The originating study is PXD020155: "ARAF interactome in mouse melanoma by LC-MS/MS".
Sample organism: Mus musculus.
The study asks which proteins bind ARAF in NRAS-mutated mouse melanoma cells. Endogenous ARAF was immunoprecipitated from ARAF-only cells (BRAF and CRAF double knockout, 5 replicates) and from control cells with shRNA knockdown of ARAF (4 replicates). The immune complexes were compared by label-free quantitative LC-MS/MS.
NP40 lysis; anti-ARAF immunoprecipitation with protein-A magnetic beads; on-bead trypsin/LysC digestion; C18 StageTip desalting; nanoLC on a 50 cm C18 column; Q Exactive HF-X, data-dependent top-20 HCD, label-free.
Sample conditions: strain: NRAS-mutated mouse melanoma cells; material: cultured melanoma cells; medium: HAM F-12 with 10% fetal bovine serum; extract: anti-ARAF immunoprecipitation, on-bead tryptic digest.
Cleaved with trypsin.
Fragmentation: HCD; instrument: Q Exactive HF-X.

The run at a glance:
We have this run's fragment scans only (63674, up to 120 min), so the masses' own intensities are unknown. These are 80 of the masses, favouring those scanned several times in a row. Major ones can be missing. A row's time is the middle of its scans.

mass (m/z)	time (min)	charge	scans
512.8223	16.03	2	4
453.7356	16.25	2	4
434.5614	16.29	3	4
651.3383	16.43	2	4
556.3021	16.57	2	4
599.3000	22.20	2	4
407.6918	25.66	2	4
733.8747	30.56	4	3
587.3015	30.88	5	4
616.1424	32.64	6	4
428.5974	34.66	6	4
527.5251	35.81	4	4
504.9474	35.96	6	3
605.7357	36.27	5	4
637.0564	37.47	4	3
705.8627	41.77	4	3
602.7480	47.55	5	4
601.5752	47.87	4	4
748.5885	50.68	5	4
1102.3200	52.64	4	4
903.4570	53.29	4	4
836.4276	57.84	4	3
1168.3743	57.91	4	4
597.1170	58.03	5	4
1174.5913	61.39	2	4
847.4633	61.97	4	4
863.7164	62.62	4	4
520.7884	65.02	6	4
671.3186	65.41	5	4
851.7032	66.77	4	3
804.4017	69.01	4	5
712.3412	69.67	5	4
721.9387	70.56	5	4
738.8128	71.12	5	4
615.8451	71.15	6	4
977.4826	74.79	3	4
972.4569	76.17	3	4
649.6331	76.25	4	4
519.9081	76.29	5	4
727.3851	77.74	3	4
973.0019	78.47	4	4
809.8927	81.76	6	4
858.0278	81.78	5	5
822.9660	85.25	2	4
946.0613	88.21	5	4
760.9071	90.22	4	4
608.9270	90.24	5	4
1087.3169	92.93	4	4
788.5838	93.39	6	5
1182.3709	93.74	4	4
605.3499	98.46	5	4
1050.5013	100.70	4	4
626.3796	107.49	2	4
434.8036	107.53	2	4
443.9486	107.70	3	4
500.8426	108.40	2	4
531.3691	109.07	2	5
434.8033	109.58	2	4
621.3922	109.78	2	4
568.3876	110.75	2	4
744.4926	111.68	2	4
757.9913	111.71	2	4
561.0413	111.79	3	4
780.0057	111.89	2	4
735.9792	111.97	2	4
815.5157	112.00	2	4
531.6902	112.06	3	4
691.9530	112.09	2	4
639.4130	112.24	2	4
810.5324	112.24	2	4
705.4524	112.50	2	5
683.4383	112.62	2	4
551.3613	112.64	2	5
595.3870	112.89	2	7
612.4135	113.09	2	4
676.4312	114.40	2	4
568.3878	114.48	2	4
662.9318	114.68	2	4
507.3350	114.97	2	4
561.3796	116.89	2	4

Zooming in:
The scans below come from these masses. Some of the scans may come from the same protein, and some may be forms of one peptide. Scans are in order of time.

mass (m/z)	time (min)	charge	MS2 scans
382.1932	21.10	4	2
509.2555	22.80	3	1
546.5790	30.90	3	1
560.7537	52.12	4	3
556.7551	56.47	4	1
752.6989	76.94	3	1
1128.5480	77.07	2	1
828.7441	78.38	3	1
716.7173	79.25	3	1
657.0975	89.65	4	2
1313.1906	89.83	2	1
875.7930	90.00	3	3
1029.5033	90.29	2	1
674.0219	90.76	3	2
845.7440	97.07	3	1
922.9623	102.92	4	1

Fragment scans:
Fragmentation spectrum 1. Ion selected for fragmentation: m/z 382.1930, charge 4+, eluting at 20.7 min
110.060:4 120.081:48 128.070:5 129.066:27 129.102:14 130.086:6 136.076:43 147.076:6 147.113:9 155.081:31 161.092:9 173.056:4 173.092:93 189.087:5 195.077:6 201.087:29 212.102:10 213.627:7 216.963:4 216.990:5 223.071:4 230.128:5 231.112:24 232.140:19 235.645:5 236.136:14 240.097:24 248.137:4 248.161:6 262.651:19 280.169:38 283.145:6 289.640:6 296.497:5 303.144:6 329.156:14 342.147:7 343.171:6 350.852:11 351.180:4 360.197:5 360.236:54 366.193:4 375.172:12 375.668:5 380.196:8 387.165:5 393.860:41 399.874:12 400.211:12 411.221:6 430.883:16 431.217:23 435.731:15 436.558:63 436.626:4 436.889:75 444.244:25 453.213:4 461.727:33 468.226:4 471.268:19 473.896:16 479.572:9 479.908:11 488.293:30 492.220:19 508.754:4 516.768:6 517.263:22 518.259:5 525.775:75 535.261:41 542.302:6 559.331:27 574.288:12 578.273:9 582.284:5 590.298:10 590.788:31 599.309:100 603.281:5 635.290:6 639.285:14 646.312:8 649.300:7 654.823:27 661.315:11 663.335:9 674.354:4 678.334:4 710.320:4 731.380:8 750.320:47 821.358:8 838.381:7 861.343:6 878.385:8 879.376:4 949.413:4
ID: AEQFYRGDAQGRK (prob. 0.99)
Peak annotations:
120.081	F immonium
129.102	y1-H2O
130.086	y1-NH3
136.076	Y immonium
147.113	y1
173.056	int GD
173.092	a2
201.087	b2
236.136	y4-NH3^2
280.169	y5^2
296.497	y8^3
329.156	int RGD
350.852	y9^3
360.236	y3
366.193	y7^2
399.874	y10^3
400.211	y10^3+i
435.731	y8-NH3^2
444.244	y8^2
471.268	y4-NH3
488.293	y4
492.220	int YRGD
516.768	y9-H2O^2
517.263	y9-NH3^2
525.775	y9^2
542.302	y5-NH3
559.331	y5
590.298	y10-H2O^2
599.309	y10^2
654.823	y11-NH3^2
663.335	y11^2
674.354	y6
731.380	y7
949.413	b8-H2O

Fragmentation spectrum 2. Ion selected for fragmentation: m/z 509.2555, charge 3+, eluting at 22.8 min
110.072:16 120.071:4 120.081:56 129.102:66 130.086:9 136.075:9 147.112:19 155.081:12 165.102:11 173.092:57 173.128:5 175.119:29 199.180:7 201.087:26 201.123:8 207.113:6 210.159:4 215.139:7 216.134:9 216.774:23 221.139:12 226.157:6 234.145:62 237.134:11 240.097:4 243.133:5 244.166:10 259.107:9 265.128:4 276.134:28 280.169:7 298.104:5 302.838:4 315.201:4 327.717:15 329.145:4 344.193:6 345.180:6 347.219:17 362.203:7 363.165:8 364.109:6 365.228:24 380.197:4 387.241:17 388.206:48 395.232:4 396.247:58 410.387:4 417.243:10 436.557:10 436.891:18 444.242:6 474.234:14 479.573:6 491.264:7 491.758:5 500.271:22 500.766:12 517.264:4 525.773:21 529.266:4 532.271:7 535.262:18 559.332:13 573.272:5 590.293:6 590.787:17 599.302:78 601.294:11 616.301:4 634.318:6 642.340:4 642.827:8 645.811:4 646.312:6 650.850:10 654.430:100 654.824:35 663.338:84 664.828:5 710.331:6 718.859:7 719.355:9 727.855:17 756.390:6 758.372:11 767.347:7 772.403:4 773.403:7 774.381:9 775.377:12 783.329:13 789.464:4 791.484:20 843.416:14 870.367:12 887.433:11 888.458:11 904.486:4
Same neutral mass as scan 1, at another charge, but 2 min later. The peaks in common include scan 1's b2, y1, y5, y5^2, y8^2, y9^2, y10^2 and y11^2.
ID: AEQFYRGDAQGRK (prob. 0.99)
Peak annotations:
120.081	F immonium
129.102	y1-H2O
130.086	y1-NH3
136.075	Y immonium
147.112	y1
173.092	a2
201.087	b2
280.169	y5^2
329.145	b3
444.242	y8^2
517.264	y9-NH3^2
525.773	y9^2
559.332	y5
590.293	y10-H2O^2
590.787	y10-NH3^2
599.302	y10^2
654.824	y11-NH3^2
663.338	y11^2
718.859	y12-H2O^2
719.355	y12-NH3^2
727.855	y12^2

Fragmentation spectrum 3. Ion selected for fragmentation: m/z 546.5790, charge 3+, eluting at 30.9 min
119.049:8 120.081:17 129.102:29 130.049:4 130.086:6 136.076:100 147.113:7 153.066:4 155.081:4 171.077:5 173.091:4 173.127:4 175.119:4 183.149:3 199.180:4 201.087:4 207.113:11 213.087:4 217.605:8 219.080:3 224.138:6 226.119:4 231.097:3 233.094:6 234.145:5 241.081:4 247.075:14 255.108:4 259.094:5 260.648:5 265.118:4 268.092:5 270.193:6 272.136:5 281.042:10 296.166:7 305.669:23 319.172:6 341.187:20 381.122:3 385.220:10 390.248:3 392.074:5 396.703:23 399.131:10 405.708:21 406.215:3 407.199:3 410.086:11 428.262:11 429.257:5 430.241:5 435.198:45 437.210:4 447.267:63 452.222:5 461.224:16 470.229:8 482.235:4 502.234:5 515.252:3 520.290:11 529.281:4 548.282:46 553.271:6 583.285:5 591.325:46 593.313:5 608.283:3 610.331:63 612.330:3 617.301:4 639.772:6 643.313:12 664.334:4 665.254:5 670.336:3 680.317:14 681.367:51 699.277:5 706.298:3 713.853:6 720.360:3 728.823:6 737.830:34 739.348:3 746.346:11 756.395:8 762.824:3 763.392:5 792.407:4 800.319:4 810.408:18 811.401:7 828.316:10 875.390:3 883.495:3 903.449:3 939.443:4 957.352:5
ID: YDRIC(triox)EEAYGRSK (prob. 0.90)
Peak annotations:
129.102	y1-H2O
130.086	y1-NH3
136.076	Y immonium
147.113	y1
173.091	int EA-CO
201.087	int EA
224.138	y4^2
231.097	int EE-CO
234.145	y2
241.081	int EE-H2O
259.094	int EE
270.193	int RI
272.136	int DR
281.042	int C(triox)E
305.669	y5^2
341.187	y6^2
385.220	int DRI
390.248	y3
392.074	int C(triox)EE-H2O
396.703	y7-H2O^2
405.708	y7^2
407.199	a3
410.086	int C(triox)EE
429.257	y4-H2O
430.241	y4-NH3
435.198	b3
447.267	y4
461.224	y8-H2O^2
470.229	y8^2
520.290	a4
548.282	b4
610.331	y5
664.334	y6-NH3
680.317	y11^2
681.367	y6
699.277	b5
728.823	y12-H2O^2
737.830	y12^2
792.407	y7-H2O
800.319	a6
810.408	y7
828.316	b6
939.443	y8
957.352	b7

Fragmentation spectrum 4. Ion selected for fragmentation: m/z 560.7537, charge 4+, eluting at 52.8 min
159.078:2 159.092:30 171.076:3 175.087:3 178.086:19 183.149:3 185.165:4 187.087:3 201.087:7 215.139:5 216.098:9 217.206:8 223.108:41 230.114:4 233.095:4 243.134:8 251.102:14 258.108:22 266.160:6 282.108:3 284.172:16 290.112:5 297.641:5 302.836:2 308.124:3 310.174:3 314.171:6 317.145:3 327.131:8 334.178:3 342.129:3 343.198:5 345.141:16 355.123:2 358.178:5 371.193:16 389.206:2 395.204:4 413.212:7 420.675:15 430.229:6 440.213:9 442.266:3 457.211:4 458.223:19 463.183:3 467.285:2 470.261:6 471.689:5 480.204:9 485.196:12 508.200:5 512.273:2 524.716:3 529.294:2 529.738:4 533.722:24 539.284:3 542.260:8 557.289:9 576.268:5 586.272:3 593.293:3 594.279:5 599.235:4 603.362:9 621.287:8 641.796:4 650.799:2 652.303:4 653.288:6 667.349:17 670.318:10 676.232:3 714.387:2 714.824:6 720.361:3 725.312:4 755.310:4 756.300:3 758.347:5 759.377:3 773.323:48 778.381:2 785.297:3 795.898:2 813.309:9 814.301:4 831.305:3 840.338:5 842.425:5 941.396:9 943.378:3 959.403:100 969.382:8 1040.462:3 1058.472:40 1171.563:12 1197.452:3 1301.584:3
ID: RGHNEMDEPMFTQPLM(ox)YK (prob. 0.99)
Peak annotations:
297.641	b5^2
310.174	y2
334.178	y5^2
420.675	b7^2
440.213	y7-NH3^2
457.211	y3
485.196	b8^2
524.716	b9-H2O^2
533.722	b9^2
576.268	b5-H2O
594.279	b5
599.235	b10^2
667.349	y5
725.312	b6
758.347	y12^2
778.381	y6-NH3
840.338	b7
969.382	b8
Probably mixed in: YSGAELVWCQEEHK (3+, m/z 560.26): b2 251.102, y2 284.172, b3 308.124, y3 413.212, b5 508.200, y4 542.260, b6 621.287, y5 670.318, b7 720.361, y6 773.323, y7 959.403, y8 1058.472, y9 1171.563

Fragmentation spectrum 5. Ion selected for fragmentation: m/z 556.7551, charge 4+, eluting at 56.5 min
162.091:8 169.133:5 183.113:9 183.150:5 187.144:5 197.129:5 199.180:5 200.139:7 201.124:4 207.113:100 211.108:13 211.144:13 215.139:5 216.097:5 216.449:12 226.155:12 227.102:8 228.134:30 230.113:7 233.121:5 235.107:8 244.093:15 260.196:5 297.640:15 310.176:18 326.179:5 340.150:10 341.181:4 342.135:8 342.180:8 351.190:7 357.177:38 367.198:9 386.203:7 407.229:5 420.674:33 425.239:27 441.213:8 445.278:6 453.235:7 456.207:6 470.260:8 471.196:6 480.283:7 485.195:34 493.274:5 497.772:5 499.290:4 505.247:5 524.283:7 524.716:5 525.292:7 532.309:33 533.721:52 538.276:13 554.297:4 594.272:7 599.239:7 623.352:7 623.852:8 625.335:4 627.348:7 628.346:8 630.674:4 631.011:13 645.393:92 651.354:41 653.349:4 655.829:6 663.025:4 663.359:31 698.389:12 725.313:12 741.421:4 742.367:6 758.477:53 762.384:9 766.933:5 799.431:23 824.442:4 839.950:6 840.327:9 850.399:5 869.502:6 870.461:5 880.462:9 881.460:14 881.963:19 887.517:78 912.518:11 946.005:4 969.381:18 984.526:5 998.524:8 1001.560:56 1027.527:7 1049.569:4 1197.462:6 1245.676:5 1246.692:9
Relative to scan 4, the neutral mass is about 15.99 Da lighter. Recurring here: that scan's b6, b7, b7^2, b8, b8^2, b9^2, b10^2 and y2. Shifted by that mass, divided by the ion's charge: scan 4's y3 to 441.213, y5 to 651.354, y5^2 to 326.179.
ID: RGHNEMDEPMFTQPLMYK (prob. 0.99)
Peak annotations:
233.121	b4^2
297.640	b5^2
310.176	y2
326.179	y5^2
351.190	b3
420.674	b7^2
441.213	y3
485.195	b8^2
505.247	int PLMY
524.716	b9-H2O^2
533.721	b9^2
554.297	y4
594.272	b5
599.239	b10^2
651.354	y5
725.313	b6
762.384	y6-NH3
840.327	b7
880.462	y7
969.381	b8
1027.527	y8
1197.462	b10

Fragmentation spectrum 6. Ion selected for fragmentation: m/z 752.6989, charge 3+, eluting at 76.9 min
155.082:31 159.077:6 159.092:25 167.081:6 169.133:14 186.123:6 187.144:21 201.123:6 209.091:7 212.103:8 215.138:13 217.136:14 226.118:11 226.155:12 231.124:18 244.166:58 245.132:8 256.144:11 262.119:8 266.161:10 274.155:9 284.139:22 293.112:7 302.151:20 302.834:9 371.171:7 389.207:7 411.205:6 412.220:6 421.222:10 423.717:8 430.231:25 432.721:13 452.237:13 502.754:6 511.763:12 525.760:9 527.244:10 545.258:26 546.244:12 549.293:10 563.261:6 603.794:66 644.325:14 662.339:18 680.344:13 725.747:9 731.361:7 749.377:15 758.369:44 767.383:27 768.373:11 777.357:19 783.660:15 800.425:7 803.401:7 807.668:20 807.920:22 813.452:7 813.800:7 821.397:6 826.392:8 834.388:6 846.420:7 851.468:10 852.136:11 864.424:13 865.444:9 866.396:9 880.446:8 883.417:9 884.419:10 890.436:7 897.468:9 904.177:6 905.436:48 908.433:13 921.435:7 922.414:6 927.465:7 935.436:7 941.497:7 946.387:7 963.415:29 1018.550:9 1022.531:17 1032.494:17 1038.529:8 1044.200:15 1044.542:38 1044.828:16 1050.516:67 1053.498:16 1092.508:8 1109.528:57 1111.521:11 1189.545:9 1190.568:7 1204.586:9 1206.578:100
ID: KHWLDSPWPGFFNVDGEPK (prob. 0.99)
Peak annotations:
155.082	int PG
159.092	W immonium
226.155	y2-H2O
244.166	y2
256.144	int PW-CO
262.119	int FN
266.161	b2
284.139	int PW
302.151	int PGF
371.171	y7-NH3^2
412.220	y4-H2O
423.717	b7-H2O^2
430.231	y4
432.721	b7^2
452.237	b3
525.760	b8^2
527.244	y5-H2O
545.258	y5
563.261	int PGFFN
603.794	y11^2
644.325	y6
662.339	b5-H2O
680.344	b5
749.377	b6-H2O
758.369	y7
767.383	b6
846.420	b7-H2O
864.424	b7
905.436	y8
1032.494	b8-H2O
1050.516	b8
1092.508	y10-NH3
1109.528	y10
1189.545	y11-NH3
1204.586	b10
1206.578	y11

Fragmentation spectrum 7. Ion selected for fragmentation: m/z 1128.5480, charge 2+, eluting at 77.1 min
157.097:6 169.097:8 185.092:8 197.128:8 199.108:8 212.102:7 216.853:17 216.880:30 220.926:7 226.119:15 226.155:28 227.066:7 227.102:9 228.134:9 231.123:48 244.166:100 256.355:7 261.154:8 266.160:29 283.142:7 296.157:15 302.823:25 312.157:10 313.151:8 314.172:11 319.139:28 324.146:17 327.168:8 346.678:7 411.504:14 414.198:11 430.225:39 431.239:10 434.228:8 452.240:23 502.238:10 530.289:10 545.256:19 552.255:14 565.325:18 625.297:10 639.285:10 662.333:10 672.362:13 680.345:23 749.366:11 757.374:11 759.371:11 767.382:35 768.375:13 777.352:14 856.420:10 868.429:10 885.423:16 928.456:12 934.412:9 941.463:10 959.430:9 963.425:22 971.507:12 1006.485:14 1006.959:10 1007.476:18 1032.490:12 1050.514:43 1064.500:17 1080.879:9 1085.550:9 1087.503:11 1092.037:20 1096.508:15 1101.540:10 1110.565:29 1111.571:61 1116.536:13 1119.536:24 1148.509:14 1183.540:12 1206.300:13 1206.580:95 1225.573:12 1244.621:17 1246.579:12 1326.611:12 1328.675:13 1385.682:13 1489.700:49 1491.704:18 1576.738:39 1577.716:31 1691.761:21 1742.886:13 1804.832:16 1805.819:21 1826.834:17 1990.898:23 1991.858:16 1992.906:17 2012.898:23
Same neutral mass as scan 6, at another charge and at about the same time. Shared peaks include scan 6's b3, b5, b6, b8, y2, y4, y5 and y11.
ID: KHWLDSPWPGFFNVDGEPK (prob. 0.99)
Peak annotations:
157.097	int SP-CO
185.092	int SP
199.108	int EP-CO
226.155	y2-H2O
227.102	int EP
244.166	y2
266.160	b2
324.146	int HW
430.225	y4
434.228	b3-H2O
452.240	b3
545.256	y5
552.255	int HWLD
565.325	b4
662.333	b5-H2O
680.345	b5
749.366	b6-H2O
767.382	b6
856.420	b14^2
1006.959	b17^2
1032.490	b8-H2O
1050.514	b8
1064.500	y18^2
1119.536	p-H2O^2
1206.580	y11
1489.700	y13
1576.738	y14
1691.761	y15
1804.832	y16
1826.834	b15
1990.898	y17
2012.898	b17

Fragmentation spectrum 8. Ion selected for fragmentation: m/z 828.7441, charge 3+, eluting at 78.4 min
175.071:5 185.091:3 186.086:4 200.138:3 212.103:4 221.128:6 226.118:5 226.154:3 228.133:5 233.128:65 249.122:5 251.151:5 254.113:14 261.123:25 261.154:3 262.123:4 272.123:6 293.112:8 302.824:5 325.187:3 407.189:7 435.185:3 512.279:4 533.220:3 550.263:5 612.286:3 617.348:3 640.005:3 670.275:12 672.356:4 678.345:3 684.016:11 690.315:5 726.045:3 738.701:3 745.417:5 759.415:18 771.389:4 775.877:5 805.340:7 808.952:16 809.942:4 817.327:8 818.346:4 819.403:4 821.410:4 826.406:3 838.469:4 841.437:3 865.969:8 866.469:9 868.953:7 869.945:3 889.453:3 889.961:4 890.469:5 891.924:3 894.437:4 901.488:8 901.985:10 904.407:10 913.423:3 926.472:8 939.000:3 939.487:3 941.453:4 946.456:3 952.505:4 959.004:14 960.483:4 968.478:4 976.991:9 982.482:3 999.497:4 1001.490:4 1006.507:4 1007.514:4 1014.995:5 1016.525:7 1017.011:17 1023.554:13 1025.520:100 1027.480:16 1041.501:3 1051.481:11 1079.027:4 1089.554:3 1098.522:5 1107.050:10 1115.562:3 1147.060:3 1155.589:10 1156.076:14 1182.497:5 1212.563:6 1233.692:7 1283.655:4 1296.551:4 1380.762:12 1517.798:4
ID: SSPYPTDVARVVNAPIFHVNADD (prob. 0.99)
Peak annotations:
175.071	b2
254.113	b3-H2O
272.123	b3
407.189	a4
435.185	b4
533.220	y5
670.275	y6
868.953	y16^2
926.472	y17^2
968.478	y18-NH3^2
976.991	y18^2
1016.525	y19-H2O^2
1017.011	y19-NH3^2
1025.520	y19^2
1027.480	y9
1098.522	y10
1107.050	y20^2
1147.060	y21-NH3^2
1155.589	y21^2
1212.563	y11

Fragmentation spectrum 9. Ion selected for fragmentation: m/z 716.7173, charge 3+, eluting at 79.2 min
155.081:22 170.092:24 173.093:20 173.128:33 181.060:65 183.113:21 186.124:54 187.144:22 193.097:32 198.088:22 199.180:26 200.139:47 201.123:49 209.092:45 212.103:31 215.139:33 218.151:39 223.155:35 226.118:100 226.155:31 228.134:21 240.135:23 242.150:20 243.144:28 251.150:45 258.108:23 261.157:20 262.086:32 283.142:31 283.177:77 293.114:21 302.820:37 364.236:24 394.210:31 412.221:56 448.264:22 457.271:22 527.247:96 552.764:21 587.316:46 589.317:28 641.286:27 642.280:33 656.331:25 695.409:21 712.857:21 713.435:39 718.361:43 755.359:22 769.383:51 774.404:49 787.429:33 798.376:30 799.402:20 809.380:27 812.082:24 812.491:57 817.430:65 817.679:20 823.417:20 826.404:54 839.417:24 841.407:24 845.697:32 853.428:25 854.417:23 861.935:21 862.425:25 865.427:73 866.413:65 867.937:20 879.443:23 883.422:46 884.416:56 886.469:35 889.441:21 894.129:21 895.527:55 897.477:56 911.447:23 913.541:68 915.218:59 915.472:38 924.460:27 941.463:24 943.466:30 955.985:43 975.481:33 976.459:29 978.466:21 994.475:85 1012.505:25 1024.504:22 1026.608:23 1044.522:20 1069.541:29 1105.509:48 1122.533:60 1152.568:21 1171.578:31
ID: KLIAEGTVTLQEFEEEIAK (prob. 0.99)
Peak annotations:
200.139	y2-H2O
201.123	y2-NH3
218.151	y2
258.108	int AEG
448.264	b9-H2O^2
457.271	b9^2
552.764	y9-H2O^2
589.317	y5
695.409	b7-H2O
718.361	y6
812.491	b8
853.428	y15-NH3^2
861.935	y15^2
865.427	y7
895.527	b9-H2O
913.541	b9
976.459	y8-H2O
994.475	y8
1026.608	b10
1105.509	y9-NH3
1122.533	y9

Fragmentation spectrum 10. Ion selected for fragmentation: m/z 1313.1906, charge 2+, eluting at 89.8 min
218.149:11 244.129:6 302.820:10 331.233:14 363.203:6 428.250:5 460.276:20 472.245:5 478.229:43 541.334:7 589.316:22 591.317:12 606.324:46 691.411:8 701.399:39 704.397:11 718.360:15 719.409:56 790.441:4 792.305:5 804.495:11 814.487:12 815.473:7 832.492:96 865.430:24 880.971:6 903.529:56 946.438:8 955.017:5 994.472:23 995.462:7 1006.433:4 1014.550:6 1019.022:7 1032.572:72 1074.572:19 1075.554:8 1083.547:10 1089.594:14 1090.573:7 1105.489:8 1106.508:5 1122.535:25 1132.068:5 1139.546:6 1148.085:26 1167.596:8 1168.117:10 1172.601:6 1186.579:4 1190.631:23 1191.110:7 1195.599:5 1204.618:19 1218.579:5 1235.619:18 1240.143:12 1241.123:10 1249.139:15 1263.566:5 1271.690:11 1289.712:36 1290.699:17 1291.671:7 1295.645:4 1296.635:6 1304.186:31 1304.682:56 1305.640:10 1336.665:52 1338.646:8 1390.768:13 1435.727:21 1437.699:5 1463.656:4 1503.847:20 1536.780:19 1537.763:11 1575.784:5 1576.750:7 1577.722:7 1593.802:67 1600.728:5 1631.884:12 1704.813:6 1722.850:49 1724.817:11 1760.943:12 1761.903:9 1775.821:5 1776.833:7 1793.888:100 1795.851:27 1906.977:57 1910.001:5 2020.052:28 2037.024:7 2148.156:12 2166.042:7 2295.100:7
Relative to scan 9, the neutral mass is about 477.24 Da heavier. The peaks in common include that scan's y2, y5, y6, y7, y8 and y9. Shifted by that mass: scan 9's b8 to 1289.712 (b12 here), b9 to 1390.768 (b13 here), b10 to 1503.847 (b14 here).
ID: KYADKLIAEGTVTLQEFEEEIAK (prob. 0.99)
Peak annotations:
218.149	y2
244.129	int DK
331.233	y3
363.203	b3
428.250	int ADKL
460.276	y4
478.229	b4
589.316	y5
606.324	b5
691.411	a6
701.399	b6-H2O
718.360	y6
719.409	b6
804.495	a7
814.487	b7-H2O
815.473	b7-NH3
832.492	b7
865.430	y7
880.971	b16^2
903.529	b8
994.472	y8
1014.550	b9-H2O
1019.022	b18^2
1032.572	b9
1074.572	y19^2
1083.547	b19^2
1089.594	b10
1105.489	y9-NH3
1122.535	y9
1139.546	b20-NH3^2
1148.085	b20^2
1167.596	y21^2
1190.631	b11
1195.599	b21-H2O^2
1204.618	b21^2
1218.579	y10-NH3
1235.619	y10
1240.143	b22^2
1249.139	y22^2
1271.690	b12-H2O
1289.712	b12
1304.186	p-H2O^2
1304.682	p-NH3^2
1336.665	y11
1390.768	b13
1435.727	y12
1503.847	b14
1536.780	y13
1575.784	y14-H2O
1576.750	y14-NH3
1593.802	y14
1631.884	b15
1704.813	y15-H2O
1722.850	y15
1760.943	b16
1776.833	y16-NH3
1793.888	y16
1906.977	y17
2020.052	y18
2037.024	b18
2148.156	y19
2295.100	b20

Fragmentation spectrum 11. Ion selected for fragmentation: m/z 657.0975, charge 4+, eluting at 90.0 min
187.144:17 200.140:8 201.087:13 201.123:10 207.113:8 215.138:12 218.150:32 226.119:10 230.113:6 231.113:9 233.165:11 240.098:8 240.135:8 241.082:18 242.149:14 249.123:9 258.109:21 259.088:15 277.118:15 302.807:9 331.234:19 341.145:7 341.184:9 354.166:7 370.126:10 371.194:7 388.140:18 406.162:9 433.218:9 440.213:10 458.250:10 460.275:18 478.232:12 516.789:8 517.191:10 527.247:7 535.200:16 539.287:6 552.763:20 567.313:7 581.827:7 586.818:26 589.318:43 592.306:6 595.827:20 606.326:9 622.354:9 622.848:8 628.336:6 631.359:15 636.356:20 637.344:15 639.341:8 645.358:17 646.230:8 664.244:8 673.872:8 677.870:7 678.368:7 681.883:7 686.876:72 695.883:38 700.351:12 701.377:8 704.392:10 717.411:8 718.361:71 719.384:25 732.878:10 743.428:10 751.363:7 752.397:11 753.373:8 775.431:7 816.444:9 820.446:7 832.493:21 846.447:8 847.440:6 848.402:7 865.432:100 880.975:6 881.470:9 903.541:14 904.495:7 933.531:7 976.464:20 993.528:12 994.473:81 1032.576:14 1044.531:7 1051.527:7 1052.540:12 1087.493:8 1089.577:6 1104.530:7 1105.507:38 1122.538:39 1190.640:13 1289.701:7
Same neutral mass as scan 10, at another charge and at about the same time. Shared peaks include that scan's y2, y3, y4, y5, y6, y7, y8 and y9.
ID: KYADKLIAEGTVTLQEFEEEIAK (prob. 0.99)
Peak annotations:
187.144	int TL-CO
200.140	y2-H2O
201.087	int AE
201.123	y2-NH3
215.138	int TL
218.150	y2
230.113	int QE-CO
240.098	int QE-H2O
242.149	int LQ
249.123	int EF-CO
258.109	int QE
277.118	int EF
331.234	y3
371.194	int LQE
406.162	int EFE
433.218	y7^2
460.275	y4
478.232	b4
516.789	b9^2
535.200	int EFEE
552.763	y9-H2O^2
586.818	b11-H2O^2
589.318	y5
595.827	b11^2
606.326	b5
636.356	b12-H2O^2
645.358	b12^2
686.876	b13-H2O^2
695.883	b13^2
700.351	y6-H2O
718.361	y6
743.428	b14-H2O^2
816.444	b15^2
832.493	b7
848.402	y7-NH3
865.432	y7
880.975	b16^2
881.470	b16^2+i
976.464	y8-H2O
994.473	y8
1032.576	b9
1104.530	y9-H2O
1105.507	y9-NH3
1122.538	y9
1190.640	b11
1289.701	b12

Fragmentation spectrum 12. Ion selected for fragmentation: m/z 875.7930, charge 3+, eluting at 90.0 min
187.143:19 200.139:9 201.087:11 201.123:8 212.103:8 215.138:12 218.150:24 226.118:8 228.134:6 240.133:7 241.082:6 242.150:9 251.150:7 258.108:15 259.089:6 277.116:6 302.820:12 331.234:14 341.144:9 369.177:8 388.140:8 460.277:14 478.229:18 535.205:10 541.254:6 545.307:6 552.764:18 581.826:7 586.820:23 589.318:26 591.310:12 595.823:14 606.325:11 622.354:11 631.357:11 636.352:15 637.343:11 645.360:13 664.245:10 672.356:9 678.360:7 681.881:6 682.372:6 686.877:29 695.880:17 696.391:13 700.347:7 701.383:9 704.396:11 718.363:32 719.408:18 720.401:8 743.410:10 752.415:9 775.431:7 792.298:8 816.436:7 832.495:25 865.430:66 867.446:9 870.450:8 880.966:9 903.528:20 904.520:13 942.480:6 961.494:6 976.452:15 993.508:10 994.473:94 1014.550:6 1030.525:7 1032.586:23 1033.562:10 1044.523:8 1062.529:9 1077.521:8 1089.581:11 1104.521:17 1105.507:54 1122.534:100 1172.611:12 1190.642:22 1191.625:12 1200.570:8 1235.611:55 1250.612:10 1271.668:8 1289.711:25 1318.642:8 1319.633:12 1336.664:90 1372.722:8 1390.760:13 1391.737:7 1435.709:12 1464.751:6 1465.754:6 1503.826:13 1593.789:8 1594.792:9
The same neutral mass as scan 11, in a different charge state and at about the same time. Recurring here: that scan's y2, y3, y4, y5, y6, y7, y8 and y9.
ID: KYADKLIAEGTVTLQEFEEEIAK (prob. 0.99)
Peak annotations:
187.143	int TL-CO
200.139	y2-H2O
201.087	int AE
201.123	y2-NH3
215.138	int TL
218.150	y2
242.150	int LQ
258.108	int QE
277.116	int EF
331.234	y3
460.277	y4
478.229	b4
535.205	int EFEE
545.307	b10^2
552.764	y9-H2O^2
586.820	b11-H2O^2
589.318	y5
595.823	b11^2
606.325	b5
636.352	b12-H2O^2
645.360	b12^2
686.877	b13-H2O^2
695.880	b13^2
700.347	y6-H2O
718.363	y6
719.408	b6
743.410	b14-H2O^2
752.415	b14^2
832.495	b7
865.430	y7
880.966	b16^2
903.528	b8
976.452	y8-H2O
994.473	y8
1014.550	b9-H2O
1032.586	b9
1089.581	b10
1104.521	y9-H2O
1105.507	y9-NH3
1122.534	y9
1190.642	b11
1235.611	y10
1289.711	b12
1318.642	y11-H2O
1319.633	y11-NH3
1336.664	y11
1390.760	b13
1503.826	b14
1593.789	y14
1594.792	y14+i

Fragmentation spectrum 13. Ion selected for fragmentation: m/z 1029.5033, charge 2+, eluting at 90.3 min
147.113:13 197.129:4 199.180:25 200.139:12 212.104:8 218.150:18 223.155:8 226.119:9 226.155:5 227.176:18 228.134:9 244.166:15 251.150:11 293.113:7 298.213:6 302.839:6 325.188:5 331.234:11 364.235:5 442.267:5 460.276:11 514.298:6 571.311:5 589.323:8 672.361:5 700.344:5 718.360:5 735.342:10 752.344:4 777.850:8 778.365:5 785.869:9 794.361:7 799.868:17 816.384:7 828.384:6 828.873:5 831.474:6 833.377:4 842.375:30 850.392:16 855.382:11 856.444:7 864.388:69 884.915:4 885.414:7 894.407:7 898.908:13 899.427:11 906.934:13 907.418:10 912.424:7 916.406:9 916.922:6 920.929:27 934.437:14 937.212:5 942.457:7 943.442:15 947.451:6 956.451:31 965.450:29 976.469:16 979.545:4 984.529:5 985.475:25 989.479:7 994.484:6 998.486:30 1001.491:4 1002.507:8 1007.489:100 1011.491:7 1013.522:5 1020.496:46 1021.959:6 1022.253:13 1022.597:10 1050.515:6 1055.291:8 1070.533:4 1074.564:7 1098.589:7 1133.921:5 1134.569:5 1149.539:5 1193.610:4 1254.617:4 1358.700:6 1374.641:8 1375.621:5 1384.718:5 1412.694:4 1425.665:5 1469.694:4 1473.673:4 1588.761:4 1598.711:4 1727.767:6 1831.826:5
Relative to scan 9, the neutral mass is about 90.14 Da lighter. The peaks in common include scan 9's y2, y5 and y6.
ID: LIAEGTVTLQEFEEEIAK and a calcium ion in place of two protons (+37.947 Da), position not fixed by the fragments (prob. 0.90)
Peak annotations:
147.113	y1
199.180	a2
200.139	y2-H2O
218.150	y2
227.176	b2
298.213	b3
331.234	y3
442.267	y4-H2O
460.276	y4
571.311	y5-H2O
589.323	y5
700.344	y6-H2O
718.360	y6
816.384	y14^2
907.418	y16-H2O^2
1020.496	p-H2O^2
1469.694	b13
1473.673	y12
1598.711	b14
1727.767	b15
1831.826	y16

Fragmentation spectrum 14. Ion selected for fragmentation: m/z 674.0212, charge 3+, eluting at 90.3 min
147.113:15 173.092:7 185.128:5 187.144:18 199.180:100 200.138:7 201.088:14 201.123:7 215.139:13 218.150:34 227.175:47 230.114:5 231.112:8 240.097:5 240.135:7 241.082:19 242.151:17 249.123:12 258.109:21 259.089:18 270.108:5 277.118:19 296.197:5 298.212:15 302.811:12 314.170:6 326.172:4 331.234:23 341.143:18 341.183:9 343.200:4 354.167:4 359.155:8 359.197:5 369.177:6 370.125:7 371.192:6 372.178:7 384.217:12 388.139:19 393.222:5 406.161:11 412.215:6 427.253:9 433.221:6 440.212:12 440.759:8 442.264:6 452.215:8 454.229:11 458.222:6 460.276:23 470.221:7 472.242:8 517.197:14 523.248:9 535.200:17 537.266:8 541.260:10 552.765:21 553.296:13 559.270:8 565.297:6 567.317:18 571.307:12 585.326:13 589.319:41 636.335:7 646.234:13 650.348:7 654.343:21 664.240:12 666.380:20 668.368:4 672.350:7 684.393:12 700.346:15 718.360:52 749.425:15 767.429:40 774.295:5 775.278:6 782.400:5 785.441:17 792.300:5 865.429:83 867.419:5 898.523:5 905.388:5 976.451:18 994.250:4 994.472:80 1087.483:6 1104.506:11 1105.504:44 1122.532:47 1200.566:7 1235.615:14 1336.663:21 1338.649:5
Relative to scan 13, this peptide measures about 37.95 Da lighter. Shared peaks include scan 13's b2, b3, y1, y2, y3, y4, y5 and y6.
ID: LIAEGTVTLQEFEEEIAK (prob. 0.99)
Peak annotations:
147.113	y1
173.092	int AE-CO
185.128	int IA
187.144	int TL-CO
199.180	a2
200.138	y2-H2O
201.088	int AE
201.123	y2-NH3
215.139	int TL
218.150	y2
227.175	b2
230.114	int QE-CO
240.097	int QE-H2O
242.151	int LQ
249.123	int EF-CO
258.109	int QE
277.118	int EF
298.212	b3
314.170	int IAE
331.234	y3
343.200	int TLQ
354.167	int EEI-H2O
359.155	int AEGT
371.192	int LQE
372.178	int EEI
406.161	int EFE
427.253	b4
433.221	y7^2
442.264	y4-H2O
460.276	y4
472.242	int TLQE
535.200	int EFEE
552.765	y9-H2O^2
567.317	b6-H2O
571.307	y5-H2O
585.326	b6
589.319	y5
666.380	b7-H2O
684.393	b7
700.346	y6-H2O
718.360	y6
767.429	b8-H2O
785.441	b8
865.429	y7
898.523	b9
994.472	y8
1105.504	y9-NH3
1122.532	y9
1235.615	y10
1336.663	y11

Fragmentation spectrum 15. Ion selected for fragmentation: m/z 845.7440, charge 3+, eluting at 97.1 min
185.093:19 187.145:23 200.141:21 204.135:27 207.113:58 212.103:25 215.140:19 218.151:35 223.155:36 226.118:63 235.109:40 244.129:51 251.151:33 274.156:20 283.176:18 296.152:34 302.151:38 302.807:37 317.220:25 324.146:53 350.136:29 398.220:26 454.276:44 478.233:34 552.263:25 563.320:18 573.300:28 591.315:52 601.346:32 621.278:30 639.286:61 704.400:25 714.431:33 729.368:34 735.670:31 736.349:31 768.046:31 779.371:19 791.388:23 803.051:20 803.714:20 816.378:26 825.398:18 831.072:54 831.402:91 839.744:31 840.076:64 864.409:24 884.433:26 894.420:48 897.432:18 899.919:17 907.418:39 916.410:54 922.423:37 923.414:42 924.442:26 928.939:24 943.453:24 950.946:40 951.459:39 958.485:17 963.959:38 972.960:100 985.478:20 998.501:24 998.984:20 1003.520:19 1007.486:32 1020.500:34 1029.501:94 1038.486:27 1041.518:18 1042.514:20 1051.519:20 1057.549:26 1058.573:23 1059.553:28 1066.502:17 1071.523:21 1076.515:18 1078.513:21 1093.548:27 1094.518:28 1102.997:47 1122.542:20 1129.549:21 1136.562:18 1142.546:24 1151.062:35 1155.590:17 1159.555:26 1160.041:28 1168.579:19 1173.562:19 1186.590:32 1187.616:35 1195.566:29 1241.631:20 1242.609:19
ID: YADKLIAEGTVTLQEFEEEIAK plus a calcium ion in place of two protons (+37.947 Da), site not determined (prob. 0.40)
Peak annotations:
200.141	y2-H2O
207.113	a2
218.151	y2
235.109	b2
350.136	b3
478.233	b4
563.320	a5
573.300	b5-H2O
591.315	b5
704.400	b6
729.368	y19^3
791.388	y21^3
839.744	p-H2O^3
840.076	p-NH3^3
907.418	y16-H2O^2
916.410	y16^2
963.959	y17-H2O^2
972.960	y17^2
1020.500	y18-H2O^2
1029.501	y18^2
1038.486	b18^2
1093.548	y19^2
1102.997	b19^2
1122.542	y9
1142.546	y20-NH3^2
1151.062	y20^2
1159.555	b20^2
1186.590	y21^2

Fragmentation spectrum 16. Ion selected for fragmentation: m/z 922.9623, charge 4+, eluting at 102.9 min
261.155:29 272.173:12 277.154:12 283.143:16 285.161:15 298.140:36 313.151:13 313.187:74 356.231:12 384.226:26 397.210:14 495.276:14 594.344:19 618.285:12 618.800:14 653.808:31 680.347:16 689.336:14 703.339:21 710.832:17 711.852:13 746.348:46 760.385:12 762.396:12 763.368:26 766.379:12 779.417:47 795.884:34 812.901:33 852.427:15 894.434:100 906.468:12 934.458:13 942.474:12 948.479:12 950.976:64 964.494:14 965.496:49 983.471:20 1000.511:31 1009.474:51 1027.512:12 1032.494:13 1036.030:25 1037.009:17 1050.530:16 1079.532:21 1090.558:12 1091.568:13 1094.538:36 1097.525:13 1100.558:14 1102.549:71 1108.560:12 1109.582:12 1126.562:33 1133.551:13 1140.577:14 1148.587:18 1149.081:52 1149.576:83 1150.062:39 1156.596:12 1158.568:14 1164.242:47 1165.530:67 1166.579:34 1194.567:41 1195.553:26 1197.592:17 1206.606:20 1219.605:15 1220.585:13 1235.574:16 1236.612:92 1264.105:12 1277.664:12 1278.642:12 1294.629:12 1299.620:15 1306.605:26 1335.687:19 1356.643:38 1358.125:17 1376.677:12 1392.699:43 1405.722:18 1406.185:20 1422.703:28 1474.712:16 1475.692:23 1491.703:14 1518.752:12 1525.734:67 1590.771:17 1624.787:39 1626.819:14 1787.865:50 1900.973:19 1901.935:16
ID: VVNAPIFHVNADDPEAVIYVCSVAAEWRNTFNK (prob. 0.99)
Peak annotations:
261.155	y2
277.154	int IY
283.143	int NAP
298.140	int PEA
313.187	b3
356.231	a4
384.226	b4
397.210	int PEAV
495.276	int PIFH
594.344	int PIFHV
618.800	y10^2
703.339	y12-NH3^2
711.852	y12^2
762.396	y6-NH3
763.368	y13^2
766.379	y20^3
779.417	y6
812.901	y14^2
894.434	y15^2
942.474	b18-H2O^2
948.479	y7-NH3
950.976	y16^2
965.496	y7
983.471	y26^3
1000.511	y17^2
1027.512	y18-NH3^2
1032.494	y27^3
1036.030	y18^2
1094.538	y8
1100.558	y19^2
1102.549	y29^3
1140.577	y20-NH3^2
1149.081	y20^2
1149.576	y20^2+i
1164.242	y31^3
1197.592	y21-H2O^2
1206.606	y21^2
1219.605	y10-NH3
1236.612	y10
1264.105	y22^2
1277.664	b12
1299.620	y23^2
1335.687	y11
1356.643	y24^2
1392.699	b13
1406.185	y25^2
1422.703	y12
1474.712	y26^2
1525.734	y13
1590.771	b29^2
1624.787	y14
1787.865	y15
1900.973	y16

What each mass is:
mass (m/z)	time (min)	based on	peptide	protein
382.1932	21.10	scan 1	AEQFYRGDAQGRK	Ogdhl
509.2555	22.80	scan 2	AEQFYRGDAQGRK	Ogdhl
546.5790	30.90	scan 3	YDRIC(triox)EEAYGRSK	Ogdhl
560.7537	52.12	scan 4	RGHNEMDEPMFTQPLM(ox)YK	Ogdhl
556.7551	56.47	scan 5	RGHNEMDEPMFTQPLMYK	Ogdhl
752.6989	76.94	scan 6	KHWLDSPWPGFFNVDGEPK	Ogdhl
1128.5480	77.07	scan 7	KHWLDSPWPGFFNVDGEPK	Ogdhl
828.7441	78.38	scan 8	SSPYPTDVARVVNAPIFHVNADD	Ogdhl
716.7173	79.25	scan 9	KLIAEGTVTLQEFEEEIAK	Ogdhl
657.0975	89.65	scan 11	KYADKLIAEGTVTLQEFEEEIAK	Ogdhl
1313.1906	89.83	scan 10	KYADKLIAEGTVTLQEFEEEIAK	Ogdhl
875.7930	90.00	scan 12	KYADKLIAEGTVTLQEFEEEIAK	Ogdhl
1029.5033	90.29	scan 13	LIAEGTVTLQEFEEEIAK with a calcium ion in place of two protons (+37.947 Da) (unlocalised)	Ogdhl
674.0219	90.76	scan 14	LIAEGTVTLQEFEEEIAK	Ogdhl
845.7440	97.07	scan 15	YADKLIAEGTVTLQEFEEEIAK + a calcium ion in place of two protons (+37.947 Da) (site open) (only a guess)	Ogdhl, if the peptide is right
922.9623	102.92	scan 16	VVNAPIFHVNADDPEAVIYVCSVAAEWRNTFNK	Ogdhl

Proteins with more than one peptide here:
- Scans 1, 2, 3, 4, 5, 6, 7, 8, 9, 10, 11, 12, 13, 14 and 16: 9 peptides of 2-oxoglutarate dehydrogenase-like, mitochondrial (Ogdhl, E9Q7L0). These scans cover residues 396-408, 463-505, 517-534, 545-580 and 588-606 of its 1029 residues. Scan 15 may belong here too.